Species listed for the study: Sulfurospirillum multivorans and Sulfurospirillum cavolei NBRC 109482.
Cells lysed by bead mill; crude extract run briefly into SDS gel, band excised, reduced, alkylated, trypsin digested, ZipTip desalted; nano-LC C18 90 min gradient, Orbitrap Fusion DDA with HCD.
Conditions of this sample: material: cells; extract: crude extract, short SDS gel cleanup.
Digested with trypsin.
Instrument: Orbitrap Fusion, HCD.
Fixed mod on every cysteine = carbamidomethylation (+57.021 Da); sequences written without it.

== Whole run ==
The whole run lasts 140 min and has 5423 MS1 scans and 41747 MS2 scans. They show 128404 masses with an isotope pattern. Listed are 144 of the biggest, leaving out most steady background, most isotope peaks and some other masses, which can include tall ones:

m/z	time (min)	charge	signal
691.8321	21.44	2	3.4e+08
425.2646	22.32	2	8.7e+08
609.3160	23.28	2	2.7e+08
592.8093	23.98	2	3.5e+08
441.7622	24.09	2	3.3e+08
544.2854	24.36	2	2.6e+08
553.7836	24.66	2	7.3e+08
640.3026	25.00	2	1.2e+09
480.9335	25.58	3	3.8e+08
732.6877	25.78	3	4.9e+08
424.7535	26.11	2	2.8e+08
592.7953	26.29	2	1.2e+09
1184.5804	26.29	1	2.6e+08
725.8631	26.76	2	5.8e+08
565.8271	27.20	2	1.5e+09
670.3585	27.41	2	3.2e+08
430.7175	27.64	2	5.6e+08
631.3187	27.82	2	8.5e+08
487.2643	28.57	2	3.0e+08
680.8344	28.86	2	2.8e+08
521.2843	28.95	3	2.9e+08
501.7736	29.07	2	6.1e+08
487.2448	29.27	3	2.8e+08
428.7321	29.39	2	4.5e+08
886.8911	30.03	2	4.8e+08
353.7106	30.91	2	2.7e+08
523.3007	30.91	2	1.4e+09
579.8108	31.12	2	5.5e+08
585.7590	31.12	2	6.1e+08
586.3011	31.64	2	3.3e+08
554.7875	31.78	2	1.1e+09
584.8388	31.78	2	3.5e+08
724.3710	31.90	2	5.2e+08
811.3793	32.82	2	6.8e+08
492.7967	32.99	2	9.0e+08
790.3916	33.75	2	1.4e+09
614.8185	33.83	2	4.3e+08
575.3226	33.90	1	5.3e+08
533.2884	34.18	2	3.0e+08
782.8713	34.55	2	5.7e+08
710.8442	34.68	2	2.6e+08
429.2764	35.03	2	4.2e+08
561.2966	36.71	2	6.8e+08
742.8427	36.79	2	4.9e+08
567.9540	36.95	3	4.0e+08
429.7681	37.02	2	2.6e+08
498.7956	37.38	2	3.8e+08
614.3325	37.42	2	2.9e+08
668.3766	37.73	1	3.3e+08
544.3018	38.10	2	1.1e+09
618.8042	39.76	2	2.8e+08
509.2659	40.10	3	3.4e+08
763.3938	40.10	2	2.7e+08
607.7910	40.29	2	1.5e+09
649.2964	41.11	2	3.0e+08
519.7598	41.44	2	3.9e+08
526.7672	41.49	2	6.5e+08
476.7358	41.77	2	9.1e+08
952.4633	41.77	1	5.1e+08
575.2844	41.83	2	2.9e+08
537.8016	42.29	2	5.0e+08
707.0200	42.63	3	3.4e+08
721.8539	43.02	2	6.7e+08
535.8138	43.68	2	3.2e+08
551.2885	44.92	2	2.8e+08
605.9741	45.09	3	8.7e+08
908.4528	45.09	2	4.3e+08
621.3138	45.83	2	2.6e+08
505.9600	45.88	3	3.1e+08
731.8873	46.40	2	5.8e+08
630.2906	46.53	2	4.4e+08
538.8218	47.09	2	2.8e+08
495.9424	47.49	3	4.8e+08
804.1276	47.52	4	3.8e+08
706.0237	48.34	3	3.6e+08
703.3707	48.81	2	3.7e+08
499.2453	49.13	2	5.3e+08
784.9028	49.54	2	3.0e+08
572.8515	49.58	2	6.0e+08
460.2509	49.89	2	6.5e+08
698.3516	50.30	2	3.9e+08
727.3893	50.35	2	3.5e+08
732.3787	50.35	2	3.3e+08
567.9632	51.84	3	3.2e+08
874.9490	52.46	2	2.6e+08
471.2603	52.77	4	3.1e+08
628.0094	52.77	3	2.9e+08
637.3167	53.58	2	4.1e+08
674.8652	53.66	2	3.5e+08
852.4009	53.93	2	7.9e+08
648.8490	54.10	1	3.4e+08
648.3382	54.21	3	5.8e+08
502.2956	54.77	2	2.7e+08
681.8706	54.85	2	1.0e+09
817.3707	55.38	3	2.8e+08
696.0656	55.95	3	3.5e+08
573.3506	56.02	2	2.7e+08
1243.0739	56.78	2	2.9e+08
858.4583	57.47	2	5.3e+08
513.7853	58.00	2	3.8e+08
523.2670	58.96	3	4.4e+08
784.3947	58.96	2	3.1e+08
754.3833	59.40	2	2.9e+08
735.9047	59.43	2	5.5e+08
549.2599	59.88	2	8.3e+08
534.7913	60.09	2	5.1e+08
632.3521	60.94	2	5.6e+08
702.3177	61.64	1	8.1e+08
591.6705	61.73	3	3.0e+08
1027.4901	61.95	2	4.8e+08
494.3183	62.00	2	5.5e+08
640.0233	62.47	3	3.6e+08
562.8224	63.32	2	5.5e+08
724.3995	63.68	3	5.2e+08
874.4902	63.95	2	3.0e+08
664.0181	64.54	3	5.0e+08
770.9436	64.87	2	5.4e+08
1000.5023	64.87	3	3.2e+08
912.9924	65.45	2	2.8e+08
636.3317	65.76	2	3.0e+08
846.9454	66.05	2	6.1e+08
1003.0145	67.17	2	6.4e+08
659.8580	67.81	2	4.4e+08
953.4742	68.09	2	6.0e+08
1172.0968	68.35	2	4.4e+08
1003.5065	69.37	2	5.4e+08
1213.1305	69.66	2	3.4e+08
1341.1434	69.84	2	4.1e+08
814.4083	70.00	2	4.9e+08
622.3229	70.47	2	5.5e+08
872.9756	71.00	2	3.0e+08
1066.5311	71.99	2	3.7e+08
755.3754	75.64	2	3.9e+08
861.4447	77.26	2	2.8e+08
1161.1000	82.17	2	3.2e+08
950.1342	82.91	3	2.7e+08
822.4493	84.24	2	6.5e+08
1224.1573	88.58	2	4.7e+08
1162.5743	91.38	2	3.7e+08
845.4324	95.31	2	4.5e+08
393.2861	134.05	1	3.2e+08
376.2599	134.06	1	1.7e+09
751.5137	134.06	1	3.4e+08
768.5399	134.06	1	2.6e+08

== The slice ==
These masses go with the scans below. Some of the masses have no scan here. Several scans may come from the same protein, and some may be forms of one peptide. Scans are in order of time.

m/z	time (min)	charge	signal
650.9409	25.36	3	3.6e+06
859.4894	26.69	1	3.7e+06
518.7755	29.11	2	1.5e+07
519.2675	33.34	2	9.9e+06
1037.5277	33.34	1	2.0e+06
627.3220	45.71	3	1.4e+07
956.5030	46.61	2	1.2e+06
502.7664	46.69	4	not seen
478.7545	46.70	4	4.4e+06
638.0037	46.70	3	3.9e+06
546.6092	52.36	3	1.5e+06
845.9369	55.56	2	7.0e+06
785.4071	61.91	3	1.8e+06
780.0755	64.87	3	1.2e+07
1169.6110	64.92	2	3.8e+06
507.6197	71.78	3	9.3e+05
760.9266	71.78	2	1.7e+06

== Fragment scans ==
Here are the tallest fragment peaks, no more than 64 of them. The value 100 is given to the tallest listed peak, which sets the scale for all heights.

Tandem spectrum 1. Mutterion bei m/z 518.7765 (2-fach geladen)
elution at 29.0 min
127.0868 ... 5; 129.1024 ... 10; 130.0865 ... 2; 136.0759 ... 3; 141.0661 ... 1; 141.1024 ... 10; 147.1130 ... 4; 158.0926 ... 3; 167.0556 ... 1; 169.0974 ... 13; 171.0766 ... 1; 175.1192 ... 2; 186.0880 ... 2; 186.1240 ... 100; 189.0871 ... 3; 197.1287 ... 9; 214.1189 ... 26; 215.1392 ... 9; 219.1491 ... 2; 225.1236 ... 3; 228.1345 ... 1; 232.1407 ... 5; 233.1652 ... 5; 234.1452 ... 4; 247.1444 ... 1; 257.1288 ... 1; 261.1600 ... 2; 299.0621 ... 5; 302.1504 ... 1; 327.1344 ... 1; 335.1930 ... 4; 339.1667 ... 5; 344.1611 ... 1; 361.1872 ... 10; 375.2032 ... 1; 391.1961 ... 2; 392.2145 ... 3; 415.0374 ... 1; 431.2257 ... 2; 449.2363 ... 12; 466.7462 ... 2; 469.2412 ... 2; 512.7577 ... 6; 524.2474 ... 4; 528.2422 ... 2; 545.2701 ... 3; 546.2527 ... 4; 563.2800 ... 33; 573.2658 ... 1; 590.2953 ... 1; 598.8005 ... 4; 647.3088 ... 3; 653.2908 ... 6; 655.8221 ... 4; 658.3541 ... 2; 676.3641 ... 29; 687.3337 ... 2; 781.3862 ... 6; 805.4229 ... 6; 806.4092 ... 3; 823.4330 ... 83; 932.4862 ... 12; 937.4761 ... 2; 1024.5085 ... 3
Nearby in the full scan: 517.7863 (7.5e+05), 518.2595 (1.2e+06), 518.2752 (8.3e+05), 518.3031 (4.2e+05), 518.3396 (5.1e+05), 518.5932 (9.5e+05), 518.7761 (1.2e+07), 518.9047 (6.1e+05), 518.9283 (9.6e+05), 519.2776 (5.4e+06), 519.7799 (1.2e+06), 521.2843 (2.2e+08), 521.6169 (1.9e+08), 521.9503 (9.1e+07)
Best match: NVFLNGGTSK (confidence 99%)
Identified fragments: 129.1024 is y1-H2O, 130.0865 is y1-NH3, 147.1130 is y1, 171.0766 is TS-H2O internal, 186.1240 is a2, 189.0871 is TS internal, 214.1189 is b2, 219.1491 is VF-CO internal, 225.1236 is y5²⁺, 228.1345 is LN internal, 233.1652 is FL-CO internal, 234.1452 is y2, 247.1444 is VF internal, 261.1600 is FL internal, 335.1930 is y3, 344.1611 is b3-NH3, 361.1872 is b3, 375.2032 is FLN internal, 392.2145 is y4, 431.2257 is y5-H2O, 449.2363 is y5, 545.2701 is y6-H2O, 546.2527 is y6-NH3, 563.2800 is y6, 658.3541 is y7-H2O, 676.3641 is y7, 805.4229 is y8-H2O, 806.4092 is y8-NH3, 823.4330 is y8
Another precursor seems to contribute: ELNATSGVKEYEGR [z=3] - 175.1192 is y1, 232.1407 is y2, 524.2474 is y4, 653.2908 is y5, 781.3862 is y6, 937.4761 is y8, 1024.5085 is y9

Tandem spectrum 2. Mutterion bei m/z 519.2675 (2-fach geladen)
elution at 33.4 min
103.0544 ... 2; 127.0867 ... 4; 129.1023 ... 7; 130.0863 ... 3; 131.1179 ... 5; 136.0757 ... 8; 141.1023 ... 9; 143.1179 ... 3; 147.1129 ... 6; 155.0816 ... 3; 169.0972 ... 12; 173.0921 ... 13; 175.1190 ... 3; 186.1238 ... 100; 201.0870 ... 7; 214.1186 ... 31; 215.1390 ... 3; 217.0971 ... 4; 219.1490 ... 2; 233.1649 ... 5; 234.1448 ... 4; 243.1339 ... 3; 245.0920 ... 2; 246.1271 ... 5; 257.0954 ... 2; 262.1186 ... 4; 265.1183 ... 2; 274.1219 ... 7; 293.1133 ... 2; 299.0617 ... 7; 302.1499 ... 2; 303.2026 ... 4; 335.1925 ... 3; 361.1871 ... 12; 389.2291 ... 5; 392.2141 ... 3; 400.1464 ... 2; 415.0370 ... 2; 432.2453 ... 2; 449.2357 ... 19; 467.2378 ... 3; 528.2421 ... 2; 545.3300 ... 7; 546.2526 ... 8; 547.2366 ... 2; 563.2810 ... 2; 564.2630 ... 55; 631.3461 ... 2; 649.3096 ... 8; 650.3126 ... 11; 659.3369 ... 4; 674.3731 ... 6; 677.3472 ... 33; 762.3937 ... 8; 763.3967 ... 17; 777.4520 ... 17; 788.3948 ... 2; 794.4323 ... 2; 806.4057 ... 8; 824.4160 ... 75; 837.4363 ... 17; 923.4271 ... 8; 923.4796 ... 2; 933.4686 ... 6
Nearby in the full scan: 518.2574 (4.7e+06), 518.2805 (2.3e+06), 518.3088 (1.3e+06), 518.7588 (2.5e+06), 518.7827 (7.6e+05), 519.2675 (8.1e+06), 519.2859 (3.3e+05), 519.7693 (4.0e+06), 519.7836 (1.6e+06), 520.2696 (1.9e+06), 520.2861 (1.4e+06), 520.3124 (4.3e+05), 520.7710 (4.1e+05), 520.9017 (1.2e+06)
Against scan 1, the neutral mass is about 0.98 Da heavier. Recurring here: that scan's b2, b3, y1, y2, y3, y4 and y5. Shifted by that mass: that scan's y6 to 564.2630, y7 to 677.3472, y8 to 824.4160.
Best match: NVFLN[+0.9840]GGTSK (confidence 99%)
Identified fragments: 129.1023 is y1-H2O, 130.0863 is y1-NH3, 147.1129 is y1, 186.1238 is a2, 214.1186 is b2, 234.1448 is y2, 274.1219 is y6-NH3²⁺, 335.1925 is y3, 361.1871 is b3, 392.2141 is y4, 449.2357 is y5, 546.2526 is y6-H2O, 547.2366 is y6-NH3, 564.2630 is y6, 659.3369 is y7-H2O, 677.3472 is y7, 806.4057 is y8-H2O, 824.4160 is y8, 923.4796 is y9

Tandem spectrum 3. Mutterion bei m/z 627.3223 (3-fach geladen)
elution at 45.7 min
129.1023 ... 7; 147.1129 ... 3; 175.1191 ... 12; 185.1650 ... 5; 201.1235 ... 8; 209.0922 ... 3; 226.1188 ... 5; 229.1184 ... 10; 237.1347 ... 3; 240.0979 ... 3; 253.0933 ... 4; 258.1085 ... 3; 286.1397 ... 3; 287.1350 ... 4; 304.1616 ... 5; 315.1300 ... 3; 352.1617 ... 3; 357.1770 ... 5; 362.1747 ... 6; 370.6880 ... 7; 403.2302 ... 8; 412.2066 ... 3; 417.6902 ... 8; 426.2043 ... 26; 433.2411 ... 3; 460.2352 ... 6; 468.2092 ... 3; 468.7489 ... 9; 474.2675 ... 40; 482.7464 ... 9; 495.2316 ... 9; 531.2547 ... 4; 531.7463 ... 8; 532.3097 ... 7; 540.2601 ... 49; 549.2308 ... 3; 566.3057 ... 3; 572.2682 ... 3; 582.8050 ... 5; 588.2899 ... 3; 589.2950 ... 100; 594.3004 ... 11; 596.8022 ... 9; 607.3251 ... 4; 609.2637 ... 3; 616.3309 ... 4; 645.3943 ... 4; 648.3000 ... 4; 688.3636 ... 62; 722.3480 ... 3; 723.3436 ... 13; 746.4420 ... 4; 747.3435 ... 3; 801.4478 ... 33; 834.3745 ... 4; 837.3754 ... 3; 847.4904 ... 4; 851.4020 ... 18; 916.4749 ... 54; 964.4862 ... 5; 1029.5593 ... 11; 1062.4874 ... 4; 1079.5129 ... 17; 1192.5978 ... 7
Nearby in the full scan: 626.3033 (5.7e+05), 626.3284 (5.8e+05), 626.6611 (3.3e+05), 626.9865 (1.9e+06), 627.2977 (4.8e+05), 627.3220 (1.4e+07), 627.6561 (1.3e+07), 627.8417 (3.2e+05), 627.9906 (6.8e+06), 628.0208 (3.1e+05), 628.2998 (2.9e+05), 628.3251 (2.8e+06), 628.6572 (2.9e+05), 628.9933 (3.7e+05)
Best match: NKDHVEQIDLVDAVER (confidence 99%)
Identified fragments: 175.1191 is y1, 201.1235 is VE-CO internal, 226.1188 is b2-NH3, 229.1184 is VE internal, 237.1347 is HV internal, 240.0979 is EQ-H2O internal, 253.0933 is DH internal, 258.1085 is EQ internal, 286.1397 is VDA internal, 287.1350 is y2-NH3, 304.1616 is y2, 352.1617 is DHV internal, 357.1770 is VEQ internal, 362.1747 is b6²⁺, 403.2302 is y3, 417.6902 is b7-NH3²⁺, 426.2043 is b7²⁺, 474.2675 is y4, 482.7464 is b8²⁺, 495.2316 is b4, 531.2547 is b9-H2O²⁺, 531.7463 is b9-NH3²⁺, 540.2601 is b9²⁺, 566.3057 is a5, 572.2682 is y5-NH3, 588.2899 is b10-NH3²⁺, 589.2950 is y5, 594.3004 is b5, 596.8022 is b10²⁺, 688.3636 is y6, 723.3436 is b6, 801.4478 is y7, 834.3745 is b7-NH3, 851.4020 is b7, 916.4749 is y8, 964.4862 is b8, 1029.5593 is y9, 1062.4874 is b9-NH3, 1079.5129 is b9, 1192.5978 is b10

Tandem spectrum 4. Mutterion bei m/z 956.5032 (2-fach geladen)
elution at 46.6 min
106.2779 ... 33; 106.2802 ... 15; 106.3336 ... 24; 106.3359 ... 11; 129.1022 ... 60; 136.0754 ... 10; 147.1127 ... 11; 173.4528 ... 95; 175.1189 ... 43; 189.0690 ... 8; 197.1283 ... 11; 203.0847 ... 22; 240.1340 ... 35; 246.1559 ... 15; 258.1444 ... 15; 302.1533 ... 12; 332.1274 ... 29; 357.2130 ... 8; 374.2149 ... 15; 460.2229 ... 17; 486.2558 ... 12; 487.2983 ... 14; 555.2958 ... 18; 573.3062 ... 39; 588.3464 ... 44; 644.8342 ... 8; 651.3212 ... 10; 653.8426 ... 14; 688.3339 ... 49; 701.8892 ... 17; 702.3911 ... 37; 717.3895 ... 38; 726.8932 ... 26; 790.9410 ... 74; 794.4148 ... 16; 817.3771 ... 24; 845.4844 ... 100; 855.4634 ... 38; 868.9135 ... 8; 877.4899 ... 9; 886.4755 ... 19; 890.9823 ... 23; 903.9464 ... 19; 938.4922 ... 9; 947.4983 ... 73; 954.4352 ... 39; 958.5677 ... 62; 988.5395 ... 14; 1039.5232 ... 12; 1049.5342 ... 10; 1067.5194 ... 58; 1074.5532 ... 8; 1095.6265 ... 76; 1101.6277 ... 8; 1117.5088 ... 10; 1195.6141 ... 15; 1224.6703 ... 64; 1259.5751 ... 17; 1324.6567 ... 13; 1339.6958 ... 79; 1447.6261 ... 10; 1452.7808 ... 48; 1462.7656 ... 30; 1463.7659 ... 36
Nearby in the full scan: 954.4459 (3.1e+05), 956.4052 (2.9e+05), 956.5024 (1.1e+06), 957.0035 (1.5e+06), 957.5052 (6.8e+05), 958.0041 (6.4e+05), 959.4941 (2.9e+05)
Best match: MAEKLDEHIKETLQAR (confidence 99%)
Identified fragments: 175.1189 is y1, 203.0847 is b2, 240.1340 is EK-H2O internal, 246.1559 is y2, 258.1444 is EK internal, 332.1274 is b3, 357.2130 is KLD internal, 374.2149 is y3, 460.2229 is b4, 486.2558 is EKLD internal, 487.2983 is y4, 555.2958 is b5-H2O, 573.3062 is b5, 588.3464 is y5, 688.3339 is b6, 717.3895 is y6, 726.8932 is y12²⁺, 790.9410 is y13²⁺, 817.3771 is b7, 845.4844 is y7, 855.4634 is y14²⁺, 890.9823 is y15²⁺, 947.4983 is prec-H2O²⁺, 954.4352 is b8, 958.5677 is y8, 1039.5232 is a9, 1067.5194 is b9, 1095.6265 is y9, 1195.6141 is b10, 1224.6703 is y10, 1324.6567 is b11, 1339.6958 is y11, 1452.7808 is y12

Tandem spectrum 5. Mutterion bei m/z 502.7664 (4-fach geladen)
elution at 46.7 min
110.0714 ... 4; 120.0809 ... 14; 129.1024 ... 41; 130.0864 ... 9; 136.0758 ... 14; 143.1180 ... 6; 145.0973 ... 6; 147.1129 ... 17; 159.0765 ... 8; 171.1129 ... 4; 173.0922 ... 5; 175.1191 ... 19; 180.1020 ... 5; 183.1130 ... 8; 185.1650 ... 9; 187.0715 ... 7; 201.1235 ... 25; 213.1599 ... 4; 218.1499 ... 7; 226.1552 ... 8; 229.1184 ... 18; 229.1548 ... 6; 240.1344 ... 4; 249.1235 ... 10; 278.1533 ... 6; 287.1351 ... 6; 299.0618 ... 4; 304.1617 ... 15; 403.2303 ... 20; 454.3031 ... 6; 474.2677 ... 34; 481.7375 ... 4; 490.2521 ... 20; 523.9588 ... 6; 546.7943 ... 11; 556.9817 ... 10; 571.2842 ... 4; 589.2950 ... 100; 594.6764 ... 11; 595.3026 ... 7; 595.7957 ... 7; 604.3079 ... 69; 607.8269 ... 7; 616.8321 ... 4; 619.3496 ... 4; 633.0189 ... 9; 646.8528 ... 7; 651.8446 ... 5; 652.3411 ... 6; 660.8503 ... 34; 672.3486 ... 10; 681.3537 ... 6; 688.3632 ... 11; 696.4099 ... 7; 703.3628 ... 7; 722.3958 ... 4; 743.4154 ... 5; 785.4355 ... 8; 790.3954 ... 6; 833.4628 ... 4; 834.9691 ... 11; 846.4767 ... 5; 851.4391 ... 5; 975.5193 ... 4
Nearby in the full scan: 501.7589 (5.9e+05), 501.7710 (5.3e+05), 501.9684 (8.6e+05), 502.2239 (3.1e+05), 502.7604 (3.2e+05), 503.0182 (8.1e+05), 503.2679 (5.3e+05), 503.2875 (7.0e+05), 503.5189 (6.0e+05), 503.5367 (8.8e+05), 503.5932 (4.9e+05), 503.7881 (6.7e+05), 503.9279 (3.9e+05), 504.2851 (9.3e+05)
Compared with scan 3, this peptide measures about 128.09 Da heavier. The peaks in common include scan 3's y1, y2, y3, y4, y5 and y6. Moved by the same mass, divided by the ion's charge: that scan's b5 to 722.3958 (b6 here), b6 to 851.4391 (b7 here), b7²⁺ to 490.2521 (b8²⁺ here), b8²⁺ to 546.7943 (b9²⁺ here), b9²⁺ to 604.3079 (b10²⁺ here).
Best match: KNKDHVEQIDLVDAVER (confidence 99%)
Identified fragments: 110.0714 is immonium H, 143.1180 is AV-CO internal, 159.0765 is DA-CO internal, 171.1129 is AV internal, 175.1191 is y1, 185.1650 is LV-CO internal, 187.0715 is DA internal, 201.1235 is VE-CO internal, 213.1599 is LV internal, 229.1184 is VE internal, 287.1351 is y2-NH3, 304.1617 is y2, 403.2303 is y3, 474.2677 is y4, 481.7375 is b8-NH3²⁺, 490.2521 is b8²⁺, 546.7943 is b9²⁺, 571.2842 is y5-H2O, 589.2950 is y5, 595.3026 is b10-H2O²⁺, 595.7957 is b10-NH3²⁺, 604.3079 is b10²⁺, 651.8446 is b11-H2O²⁺, 652.3411 is b11-NH3²⁺, 660.8503 is b11²⁺, 688.3632 is y6, 722.3958 is b6, 851.4391 is b7

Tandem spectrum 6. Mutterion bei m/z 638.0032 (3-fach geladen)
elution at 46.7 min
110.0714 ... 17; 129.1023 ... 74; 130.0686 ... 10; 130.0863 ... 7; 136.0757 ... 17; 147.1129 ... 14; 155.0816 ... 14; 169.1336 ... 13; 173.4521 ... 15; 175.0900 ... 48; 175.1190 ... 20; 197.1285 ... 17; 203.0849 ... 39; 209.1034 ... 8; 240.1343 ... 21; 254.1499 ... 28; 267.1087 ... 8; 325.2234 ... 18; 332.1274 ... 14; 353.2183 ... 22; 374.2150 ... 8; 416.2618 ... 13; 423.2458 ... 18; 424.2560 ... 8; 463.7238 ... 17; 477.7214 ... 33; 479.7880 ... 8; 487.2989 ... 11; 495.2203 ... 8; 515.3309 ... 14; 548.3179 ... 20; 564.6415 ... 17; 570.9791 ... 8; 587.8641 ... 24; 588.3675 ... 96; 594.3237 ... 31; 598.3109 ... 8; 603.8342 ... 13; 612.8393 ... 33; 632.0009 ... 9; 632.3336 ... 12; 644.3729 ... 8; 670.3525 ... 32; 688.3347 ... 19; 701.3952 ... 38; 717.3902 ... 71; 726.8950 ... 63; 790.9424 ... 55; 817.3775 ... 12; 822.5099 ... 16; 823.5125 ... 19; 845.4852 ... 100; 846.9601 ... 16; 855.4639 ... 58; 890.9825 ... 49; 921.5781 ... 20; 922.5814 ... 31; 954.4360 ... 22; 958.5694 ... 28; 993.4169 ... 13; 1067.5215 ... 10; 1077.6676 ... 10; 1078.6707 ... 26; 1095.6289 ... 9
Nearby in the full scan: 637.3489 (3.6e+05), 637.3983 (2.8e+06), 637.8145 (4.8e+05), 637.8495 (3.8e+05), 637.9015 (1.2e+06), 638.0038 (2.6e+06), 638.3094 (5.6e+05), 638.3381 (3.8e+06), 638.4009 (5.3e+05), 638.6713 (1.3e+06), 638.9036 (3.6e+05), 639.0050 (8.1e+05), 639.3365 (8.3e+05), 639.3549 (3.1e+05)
Same neutral mass as scan 4, in a different charge state and at about the same time. Recurring here: scan 4's y6, y7, y8, y9, y12²⁺, y13²⁺, y14²⁺ and y15²⁺.
Best match: MAEKLDEHIKETLQAR (confidence 99%)
Identified fragments: 110.0714 is immonium H, 175.0900 is a2, 175.1190 is y1, 203.0849 is b2, 267.1087 is EH internal, 332.1274 is b3, 374.2150 is y3, 423.2458 is y7²⁺, 477.7214 is b8²⁺, 479.7880 is y8²⁺, 487.2989 is y4, 495.2203 is LDEH internal, 548.3179 is y9²⁺, 594.3237 is y15³⁺, 598.3109 is b10²⁺, 603.8342 is y10-H2O²⁺, 612.8393 is y10²⁺, 632.0009 is prec-H2O³⁺, 632.3336 is prec-NH3³⁺, 670.3525 is y11²⁺, 688.3347 is b6, 717.3902 is y6, 726.8950 is y12²⁺, 790.9424 is y13²⁺, 817.3775 is b7, 845.4852 is y7, 855.4639 is y14²⁺, 890.9825 is y15²⁺, 954.4360 is b8, 958.5694 is y8, 1067.5215 is b9, 1095.6289 is y9

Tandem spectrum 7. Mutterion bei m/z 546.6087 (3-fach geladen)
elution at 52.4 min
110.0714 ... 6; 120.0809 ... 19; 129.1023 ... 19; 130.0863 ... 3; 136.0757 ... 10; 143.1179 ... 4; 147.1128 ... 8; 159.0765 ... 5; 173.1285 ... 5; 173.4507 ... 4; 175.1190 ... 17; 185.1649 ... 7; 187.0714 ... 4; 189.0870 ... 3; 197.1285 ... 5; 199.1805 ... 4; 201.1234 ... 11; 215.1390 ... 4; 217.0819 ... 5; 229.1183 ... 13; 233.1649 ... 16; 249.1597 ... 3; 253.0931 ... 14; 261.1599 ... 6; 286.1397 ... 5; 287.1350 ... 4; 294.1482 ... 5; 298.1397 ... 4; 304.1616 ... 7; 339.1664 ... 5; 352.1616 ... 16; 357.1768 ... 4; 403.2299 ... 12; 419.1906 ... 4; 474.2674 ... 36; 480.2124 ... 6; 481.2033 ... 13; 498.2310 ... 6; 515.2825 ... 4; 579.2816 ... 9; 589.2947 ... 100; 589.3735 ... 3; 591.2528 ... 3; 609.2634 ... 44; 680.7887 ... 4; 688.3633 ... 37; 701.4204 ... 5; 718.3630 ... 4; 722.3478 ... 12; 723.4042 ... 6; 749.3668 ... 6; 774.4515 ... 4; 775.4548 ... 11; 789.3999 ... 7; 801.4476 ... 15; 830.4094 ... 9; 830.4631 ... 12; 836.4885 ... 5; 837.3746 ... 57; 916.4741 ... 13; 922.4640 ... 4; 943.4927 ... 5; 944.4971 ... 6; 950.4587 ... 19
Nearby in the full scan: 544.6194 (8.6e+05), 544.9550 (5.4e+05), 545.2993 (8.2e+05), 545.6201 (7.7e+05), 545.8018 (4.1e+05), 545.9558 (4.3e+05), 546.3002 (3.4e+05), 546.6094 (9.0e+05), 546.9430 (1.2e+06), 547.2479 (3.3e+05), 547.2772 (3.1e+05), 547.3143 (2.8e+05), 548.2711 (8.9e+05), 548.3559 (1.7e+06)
Against scan 3, this peptide measures about 242.14 Da lighter. The peaks in common include scan 3's y1, y2, y3, y4, y5, y6, y7 and y8. Moved by the same mass: that scan's b4 to 253.0931 (b2 here), b5 to 352.1616 (b3 here), b6 to 481.2033 (b4 here), b7 to 609.2634 (b5 here), b8 to 722.3478 (b6 here).
Best match: DHVEQIDLVDAVER (confidence 99%)
Identified fragments: 110.0714 is immonium H, 159.0765 is DA-CO internal, 175.1190 is y1, 187.0714 is DA internal, 201.1234 is VE-CO internal, 229.1183 is VE internal, 253.0931 is b2, 286.1397 is VDA internal, 287.1350 is y2-NH3, 304.1616 is y2, 339.1664 is VEQ-H2O internal, 352.1616 is b3, 357.1768 is VEQ internal, 403.2299 is y3, 419.1906 is b7²⁺, 474.2674 is y4, 481.2033 is b4, 515.2825 is y9²⁺, 589.2947 is y5, 591.2528 is b5-H2O, 609.2634 is b5, 688.3633 is y6, 722.3478 is b6, 801.4476 is y7, 837.3746 is b7, 916.4741 is y8, 922.4640 is a8, 950.4587 is b8

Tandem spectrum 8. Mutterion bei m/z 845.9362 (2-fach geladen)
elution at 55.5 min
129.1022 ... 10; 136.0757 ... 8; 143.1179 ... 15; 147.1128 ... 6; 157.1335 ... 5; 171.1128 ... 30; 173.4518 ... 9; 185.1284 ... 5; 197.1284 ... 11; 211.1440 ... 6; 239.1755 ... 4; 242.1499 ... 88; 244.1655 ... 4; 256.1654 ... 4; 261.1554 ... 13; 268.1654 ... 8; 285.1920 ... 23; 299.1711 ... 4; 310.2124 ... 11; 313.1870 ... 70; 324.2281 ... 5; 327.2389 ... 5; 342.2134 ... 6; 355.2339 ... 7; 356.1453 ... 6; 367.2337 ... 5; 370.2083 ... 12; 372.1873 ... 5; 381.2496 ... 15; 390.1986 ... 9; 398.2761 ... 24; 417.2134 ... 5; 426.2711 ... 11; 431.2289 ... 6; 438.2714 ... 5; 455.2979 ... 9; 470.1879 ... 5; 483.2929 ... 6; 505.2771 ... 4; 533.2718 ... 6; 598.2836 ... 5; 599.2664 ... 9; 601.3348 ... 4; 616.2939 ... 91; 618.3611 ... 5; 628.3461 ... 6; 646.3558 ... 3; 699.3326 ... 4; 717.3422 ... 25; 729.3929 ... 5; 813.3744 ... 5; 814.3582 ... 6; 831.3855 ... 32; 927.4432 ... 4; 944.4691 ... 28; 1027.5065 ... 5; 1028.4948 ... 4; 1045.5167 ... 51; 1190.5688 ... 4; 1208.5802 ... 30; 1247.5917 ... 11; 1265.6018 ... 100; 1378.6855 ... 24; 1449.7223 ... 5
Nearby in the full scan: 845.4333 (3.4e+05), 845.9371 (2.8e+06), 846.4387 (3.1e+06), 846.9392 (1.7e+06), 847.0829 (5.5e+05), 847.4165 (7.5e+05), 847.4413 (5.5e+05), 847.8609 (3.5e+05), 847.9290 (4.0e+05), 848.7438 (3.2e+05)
Best match: GLAALGYTLNTPEENK (confidence 99%)
Identified fragments: 129.1022 is y1-H2O, 136.0757 is immonium Y, 143.1179 is a2, 147.1128 is y1, 157.1335 is LA-CO internal, 171.1128 is b2, 185.1284 is LA internal, 242.1499 is b3, 256.1654 is LAA internal, 261.1554 is y2, 285.1920 is a4, 313.1870 is b4, 356.1453 is PEE internal, 372.1873 is y3-H2O, 390.1986 is y3, 398.2761 is a5, 426.2711 is b5, 455.2979 is a6, 470.1879 is PEEN internal, 483.2929 is b6, 598.2836 is y5-H2O, 599.2664 is y5-NH3, 616.2939 is y5, 618.3611 is a7, 628.3461 is b7-H2O, 646.3558 is b7, 699.3326 is y6-H2O, 717.3422 is y6, 729.3929 is b8-H2O, 813.3744 is y7-H2O, 814.3582 is y7-NH3, 831.3855 is y7, 927.4432 is y8-NH3, 944.4691 is y8, 1027.5065 is y9-H2O, 1028.4948 is y9-NH3, 1045.5167 is y9, 1190.5688 is y10-H2O, 1208.5802 is y10, 1247.5917 is y11-H2O, 1265.6018 is y11, 1378.6855 is y12, 1449.7223 is y13

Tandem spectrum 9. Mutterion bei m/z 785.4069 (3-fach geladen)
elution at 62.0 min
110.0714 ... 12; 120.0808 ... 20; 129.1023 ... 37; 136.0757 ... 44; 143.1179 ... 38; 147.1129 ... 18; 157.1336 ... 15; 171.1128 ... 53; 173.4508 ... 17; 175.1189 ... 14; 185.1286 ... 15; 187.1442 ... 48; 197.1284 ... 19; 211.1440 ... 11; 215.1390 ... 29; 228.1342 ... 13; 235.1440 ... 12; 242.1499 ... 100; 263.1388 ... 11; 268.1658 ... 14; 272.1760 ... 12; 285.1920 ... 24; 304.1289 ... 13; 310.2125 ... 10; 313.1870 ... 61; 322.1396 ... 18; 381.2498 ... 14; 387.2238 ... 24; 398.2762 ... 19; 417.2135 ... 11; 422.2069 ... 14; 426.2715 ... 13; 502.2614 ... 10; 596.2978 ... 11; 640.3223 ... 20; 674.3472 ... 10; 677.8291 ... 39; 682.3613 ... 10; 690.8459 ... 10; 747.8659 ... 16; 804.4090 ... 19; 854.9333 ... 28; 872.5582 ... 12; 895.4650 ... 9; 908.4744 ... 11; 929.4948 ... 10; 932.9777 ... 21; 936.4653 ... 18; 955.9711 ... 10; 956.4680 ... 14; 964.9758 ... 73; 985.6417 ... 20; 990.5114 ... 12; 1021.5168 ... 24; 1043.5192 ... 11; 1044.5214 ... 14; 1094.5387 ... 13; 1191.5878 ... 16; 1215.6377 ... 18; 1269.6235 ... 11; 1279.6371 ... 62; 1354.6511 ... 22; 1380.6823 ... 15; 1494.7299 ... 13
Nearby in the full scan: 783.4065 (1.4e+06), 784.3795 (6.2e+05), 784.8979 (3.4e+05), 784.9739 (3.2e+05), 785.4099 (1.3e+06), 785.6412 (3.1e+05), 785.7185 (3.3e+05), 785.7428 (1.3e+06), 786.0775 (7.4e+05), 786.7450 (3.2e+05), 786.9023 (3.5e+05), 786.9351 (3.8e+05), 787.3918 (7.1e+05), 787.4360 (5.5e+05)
Relative to scan 8, the neutral mass is about 663.34 Da heavier. The peaks in common include that scan's b2, b3, b4, b5 and y1. Moved by the same mass: scan 8's y5 to 1279.6371 (y10 here), y6 to 1380.6823 (y11 here), y7 to 1494.7299 (y12 here).
Best match: GLAALGYTLNTPEENKFLM[+15.9949]QK (confidence 99%)
Identified fragments: 120.0808 is immonium F, 129.1023 is y1-H2O, 136.0757 is immonium Y, 143.1179 is a2, 147.1129 is y1, 157.1336 is LA-CO internal, 171.1128 is b2, 185.1286 is LA internal, 187.1442 is TL-CO internal, 197.1284 is TL-H2O internal, 215.1390 is TL internal, 228.1342 is LN internal, 242.1499 is b3, 285.1920 is a4, 304.1289 is GYT-H2O internal, 313.1870 is b4, 322.1396 is GYT internal, 398.2762 is a5, 422.2069 is y3, 426.2715 is b5, 640.3223 is y10²⁺, 682.3613 is y5, 690.8459 is y11²⁺, 747.8659 is y12²⁺, 804.4090 is y13²⁺, 854.9333 is y14²⁺, 932.9777 is y16-CH4SO²⁺, 936.4653 is y15²⁺, 955.9711 is y16-H2O²⁺, 956.4680 is y16-NH3²⁺, 964.9758 is y16²⁺, 1021.5168 is y17²⁺, 1215.6377 is y10-CH4SO, 1279.6371 is y10, 1380.6823 is y11, 1494.7299 is y12

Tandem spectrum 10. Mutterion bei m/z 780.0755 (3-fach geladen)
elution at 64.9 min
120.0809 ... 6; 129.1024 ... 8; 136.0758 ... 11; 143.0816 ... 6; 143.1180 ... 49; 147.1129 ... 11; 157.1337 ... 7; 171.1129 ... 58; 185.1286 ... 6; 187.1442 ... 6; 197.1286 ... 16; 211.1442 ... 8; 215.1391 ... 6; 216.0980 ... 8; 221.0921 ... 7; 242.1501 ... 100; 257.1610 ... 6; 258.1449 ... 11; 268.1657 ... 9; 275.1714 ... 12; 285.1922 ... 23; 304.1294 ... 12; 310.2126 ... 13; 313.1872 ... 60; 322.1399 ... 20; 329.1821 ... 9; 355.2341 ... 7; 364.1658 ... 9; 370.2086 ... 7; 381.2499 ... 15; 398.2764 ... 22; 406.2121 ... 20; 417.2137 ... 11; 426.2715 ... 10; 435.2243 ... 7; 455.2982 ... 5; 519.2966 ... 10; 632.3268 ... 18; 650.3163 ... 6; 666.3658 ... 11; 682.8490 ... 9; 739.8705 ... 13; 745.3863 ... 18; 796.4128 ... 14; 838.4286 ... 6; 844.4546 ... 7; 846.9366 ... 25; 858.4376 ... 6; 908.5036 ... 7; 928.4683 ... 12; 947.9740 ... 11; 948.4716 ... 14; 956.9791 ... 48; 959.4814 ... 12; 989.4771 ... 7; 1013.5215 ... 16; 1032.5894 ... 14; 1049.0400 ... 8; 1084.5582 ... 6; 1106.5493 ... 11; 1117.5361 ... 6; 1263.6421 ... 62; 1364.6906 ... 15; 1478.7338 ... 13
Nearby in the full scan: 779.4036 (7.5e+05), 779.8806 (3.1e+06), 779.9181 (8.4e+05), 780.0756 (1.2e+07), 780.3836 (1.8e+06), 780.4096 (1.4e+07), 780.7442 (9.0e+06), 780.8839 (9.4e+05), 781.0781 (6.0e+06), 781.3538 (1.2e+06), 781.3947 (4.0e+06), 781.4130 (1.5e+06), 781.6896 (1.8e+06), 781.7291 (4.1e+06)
Compared with scan 9, this peptide measures about 15.99 Da lighter. The peaks in common include scan 9's b2, b3, b4, b5 and y1. Shifted by that mass, divided by the ion's charge: that scan's y3 to 406.2121, y5 to 666.3658, y10 to 1263.6421, y10²⁺ to 632.3268, y11 to 1364.6906.
Best match: GLAALGYTLNTPEENKFLMQK (confidence 99%)
Identified fragments: 120.0809 is immonium F, 129.1024 is y1-H2O, 136.0758 is immonium Y, 143.0816 is AA internal, 143.1180 is a2, 147.1129 is y1, 157.1337 is LA-CO internal, 171.1129 is b2, 185.1286 is LA internal, 187.1442 is TL-CO internal, 197.1286 is TL-H2O internal, 215.1391 is TL internal, 216.0980 is NT internal, 221.0921 is GY internal, 242.1501 is b3, 257.1610 is y2-H2O, 258.1449 is y2-NH3, 275.1714 is y2, 285.1922 is a4, 304.1294 is GYT-H2O internal, 313.1872 is b4, 322.1399 is GYT internal, 329.1821 is TLN internal, 398.2764 is a5, 406.2121 is y3, 426.2715 is b5, 435.2243 is LGYT internal, 519.2966 is y4, 632.3268 is y10²⁺, 666.3658 is y5, 682.8490 is y11²⁺, 739.8705 is y12²⁺, 796.4128 is y13²⁺, 838.4286 is y14-NH3²⁺, 846.9366 is y14²⁺, 908.5036 is y7, 928.4683 is y15²⁺, 947.9740 is y16-H2O²⁺, 948.4716 is y16-NH3²⁺, 956.9791 is y16²⁺, 1013.5215 is y17²⁺, 1049.0400 is y18²⁺, 1084.5582 is y19²⁺, 1263.6421 is y10, 1364.6906 is y11, 1478.7338 is y12

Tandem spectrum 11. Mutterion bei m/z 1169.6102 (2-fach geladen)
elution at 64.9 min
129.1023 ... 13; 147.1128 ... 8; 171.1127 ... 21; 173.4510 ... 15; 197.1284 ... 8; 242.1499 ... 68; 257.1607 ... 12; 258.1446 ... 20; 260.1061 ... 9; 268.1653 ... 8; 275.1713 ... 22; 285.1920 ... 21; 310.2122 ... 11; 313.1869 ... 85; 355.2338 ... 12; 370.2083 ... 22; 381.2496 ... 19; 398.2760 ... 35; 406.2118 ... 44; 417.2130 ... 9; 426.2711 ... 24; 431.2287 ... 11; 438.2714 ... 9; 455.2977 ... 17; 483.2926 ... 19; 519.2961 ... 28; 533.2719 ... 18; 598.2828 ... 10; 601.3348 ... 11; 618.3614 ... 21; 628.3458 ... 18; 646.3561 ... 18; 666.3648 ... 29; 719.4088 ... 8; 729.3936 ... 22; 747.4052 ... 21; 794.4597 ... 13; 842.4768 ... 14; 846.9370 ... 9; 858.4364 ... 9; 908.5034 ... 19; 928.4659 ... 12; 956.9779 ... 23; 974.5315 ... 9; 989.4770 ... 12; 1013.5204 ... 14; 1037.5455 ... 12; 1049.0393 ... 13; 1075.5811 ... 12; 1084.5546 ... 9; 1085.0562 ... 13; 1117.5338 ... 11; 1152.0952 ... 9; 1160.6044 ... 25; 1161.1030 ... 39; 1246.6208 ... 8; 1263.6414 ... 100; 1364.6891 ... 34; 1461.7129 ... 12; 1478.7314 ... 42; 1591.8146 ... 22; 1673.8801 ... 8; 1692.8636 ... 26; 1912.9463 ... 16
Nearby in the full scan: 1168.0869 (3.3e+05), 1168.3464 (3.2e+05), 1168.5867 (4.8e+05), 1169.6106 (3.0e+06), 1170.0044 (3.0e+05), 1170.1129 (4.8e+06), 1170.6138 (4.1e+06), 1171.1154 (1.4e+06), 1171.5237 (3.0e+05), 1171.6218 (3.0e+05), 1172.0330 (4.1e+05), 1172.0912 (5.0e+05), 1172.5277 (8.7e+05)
The same neutral mass as scan 10, in a different charge state and at about the same time. The peaks in common include that scan's y11, y12, y14²⁺, y15²⁺, y16²⁺, y17²⁺, y18²⁺ and y19²⁺.
Best match: GLAALGYTLNTPEENKFLMQK (confidence 99%)
Identified fragments: 129.1023 is y1-H2O, 147.1128 is y1, 171.1127 is b2, 242.1499 is b3, 257.1607 is y2-H2O, 258.1446 is y2-NH3, 260.1061 is MQ internal, 275.1713 is y2, 285.1920 is a4, 313.1869 is b4, 398.2760 is a5, 406.2118 is y3, 426.2711 is b5, 455.2977 is a6, 483.2926 is b6, 519.2961 is y4, 598.2828 is PEENK internal, 618.3614 is a7, 628.3458 is b7-H2O, 646.3561 is b7, 666.3648 is y5, 719.4088 is a8, 729.3936 is b8-H2O, 747.4052 is b8, 794.4597 is y6, 842.4768 is b9-H2O, 846.9370 is y14²⁺, 908.5034 is y7, 928.4659 is y15²⁺, 956.9779 is y16²⁺, 974.5315 is b10, 1013.5204 is y17²⁺, 1037.5455 is y8, 1049.0393 is y18²⁺, 1075.5811 is b11, 1084.5546 is y19²⁺, 1085.0562 is y19²⁺ iso1, 1160.6044 is prec-H2O²⁺, 1161.1030 is prec-NH3²⁺, 1246.6208 is y10-NH3, 1263.6414 is y10, 1364.6891 is y11, 1461.7129 is y12-NH3, 1478.7314 is y12, 1591.8146 is y13, 1692.8636 is y14, 1912.9463 is y16

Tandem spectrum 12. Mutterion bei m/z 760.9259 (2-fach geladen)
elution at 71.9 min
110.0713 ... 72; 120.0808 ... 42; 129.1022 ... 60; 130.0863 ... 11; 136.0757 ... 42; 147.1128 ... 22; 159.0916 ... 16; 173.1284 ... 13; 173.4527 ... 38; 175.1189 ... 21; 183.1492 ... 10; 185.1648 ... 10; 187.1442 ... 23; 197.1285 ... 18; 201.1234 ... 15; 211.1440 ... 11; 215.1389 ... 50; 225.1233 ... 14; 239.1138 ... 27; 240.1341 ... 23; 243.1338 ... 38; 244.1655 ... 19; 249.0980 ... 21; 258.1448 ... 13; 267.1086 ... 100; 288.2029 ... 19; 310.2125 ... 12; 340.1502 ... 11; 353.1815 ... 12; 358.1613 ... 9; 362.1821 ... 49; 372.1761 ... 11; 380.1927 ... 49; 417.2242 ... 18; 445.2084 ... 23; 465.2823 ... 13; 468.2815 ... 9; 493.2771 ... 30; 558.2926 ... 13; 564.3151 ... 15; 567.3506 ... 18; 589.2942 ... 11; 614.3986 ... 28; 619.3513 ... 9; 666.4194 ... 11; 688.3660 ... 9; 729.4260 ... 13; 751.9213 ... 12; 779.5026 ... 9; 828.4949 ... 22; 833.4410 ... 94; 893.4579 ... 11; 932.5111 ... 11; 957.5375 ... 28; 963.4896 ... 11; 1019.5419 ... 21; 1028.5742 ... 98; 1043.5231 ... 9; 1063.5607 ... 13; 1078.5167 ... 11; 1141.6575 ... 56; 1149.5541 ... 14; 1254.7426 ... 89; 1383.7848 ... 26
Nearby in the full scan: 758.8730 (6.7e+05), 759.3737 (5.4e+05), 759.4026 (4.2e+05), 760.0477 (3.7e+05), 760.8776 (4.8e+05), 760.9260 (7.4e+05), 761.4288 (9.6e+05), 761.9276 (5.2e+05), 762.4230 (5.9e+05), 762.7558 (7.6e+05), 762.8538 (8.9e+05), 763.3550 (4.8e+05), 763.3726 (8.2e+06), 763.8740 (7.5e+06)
Best match: HELIAEVDVLLGGR (confidence 99%)
Identified fragments: 110.0713 is immonium H, 175.1189 is y1, 215.1389 is EL-CO internal, 225.1233 is EL-H2O internal, 239.1138 is a2, 243.1338 is EL internal, 249.0980 is b2-H2O, 267.1086 is b2, 362.1821 is b3-H2O, 380.1927 is b3, 465.2823 is a4, 493.2771 is b4, 564.3151 is b5, 614.3986 is y6, 729.4260 is y7, 751.9213 is prec-H2O²⁺, 828.4949 is y8, 957.5375 is y9, 1028.5742 is y10, 1141.6575 is y11, 1254.7426 is y12, 1383.7848 is y13

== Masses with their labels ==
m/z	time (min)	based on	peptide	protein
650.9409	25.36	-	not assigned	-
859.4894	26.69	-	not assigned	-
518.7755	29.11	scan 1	NVFLNGGTSK	ftsH
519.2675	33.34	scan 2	NVFLN[+0.9840]GGTSK	ftsH
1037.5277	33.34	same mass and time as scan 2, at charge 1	NVFLN[+0.9840]GGTSK	ftsH
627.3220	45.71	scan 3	NKDHVEQIDLVDAVER	ftsH
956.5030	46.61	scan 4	MAEKLDEHIKETLQAR	ftsH
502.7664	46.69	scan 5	KNKDHVEQIDLVDAVER	ftsH
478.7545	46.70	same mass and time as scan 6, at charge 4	MAEKLDEHIKETLQAR	ftsH
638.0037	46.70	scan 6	MAEKLDEHIKETLQAR	ftsH
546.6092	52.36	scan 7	DHVEQIDLVDAVER	ftsH
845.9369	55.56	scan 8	GLAALGYTLNTPEENK	ftsH
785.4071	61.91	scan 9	GLAALGYTLNTPEENKFLM[+15.9949]QK	ftsH
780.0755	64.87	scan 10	GLAALGYTLNTPEENKFLMQK	ftsH
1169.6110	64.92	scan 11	GLAALGYTLNTPEENKFLMQK	ftsH
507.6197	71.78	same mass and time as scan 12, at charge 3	HELIAEVDVLLGGR	ftsH
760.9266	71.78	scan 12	HELIAEVDVLLGGR	ftsH

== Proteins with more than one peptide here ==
- Scans 1, 2, 3, 4, 5, 6, 7, 8, 9, 10, 11 and 12: 8 peptides of ATP-dependent zinc metalloprotease FtsH (ftsH, A0AA86DYV8). These scans cover residues 408-424, 473-507, 555-564 and 570-585 of its 655 residues.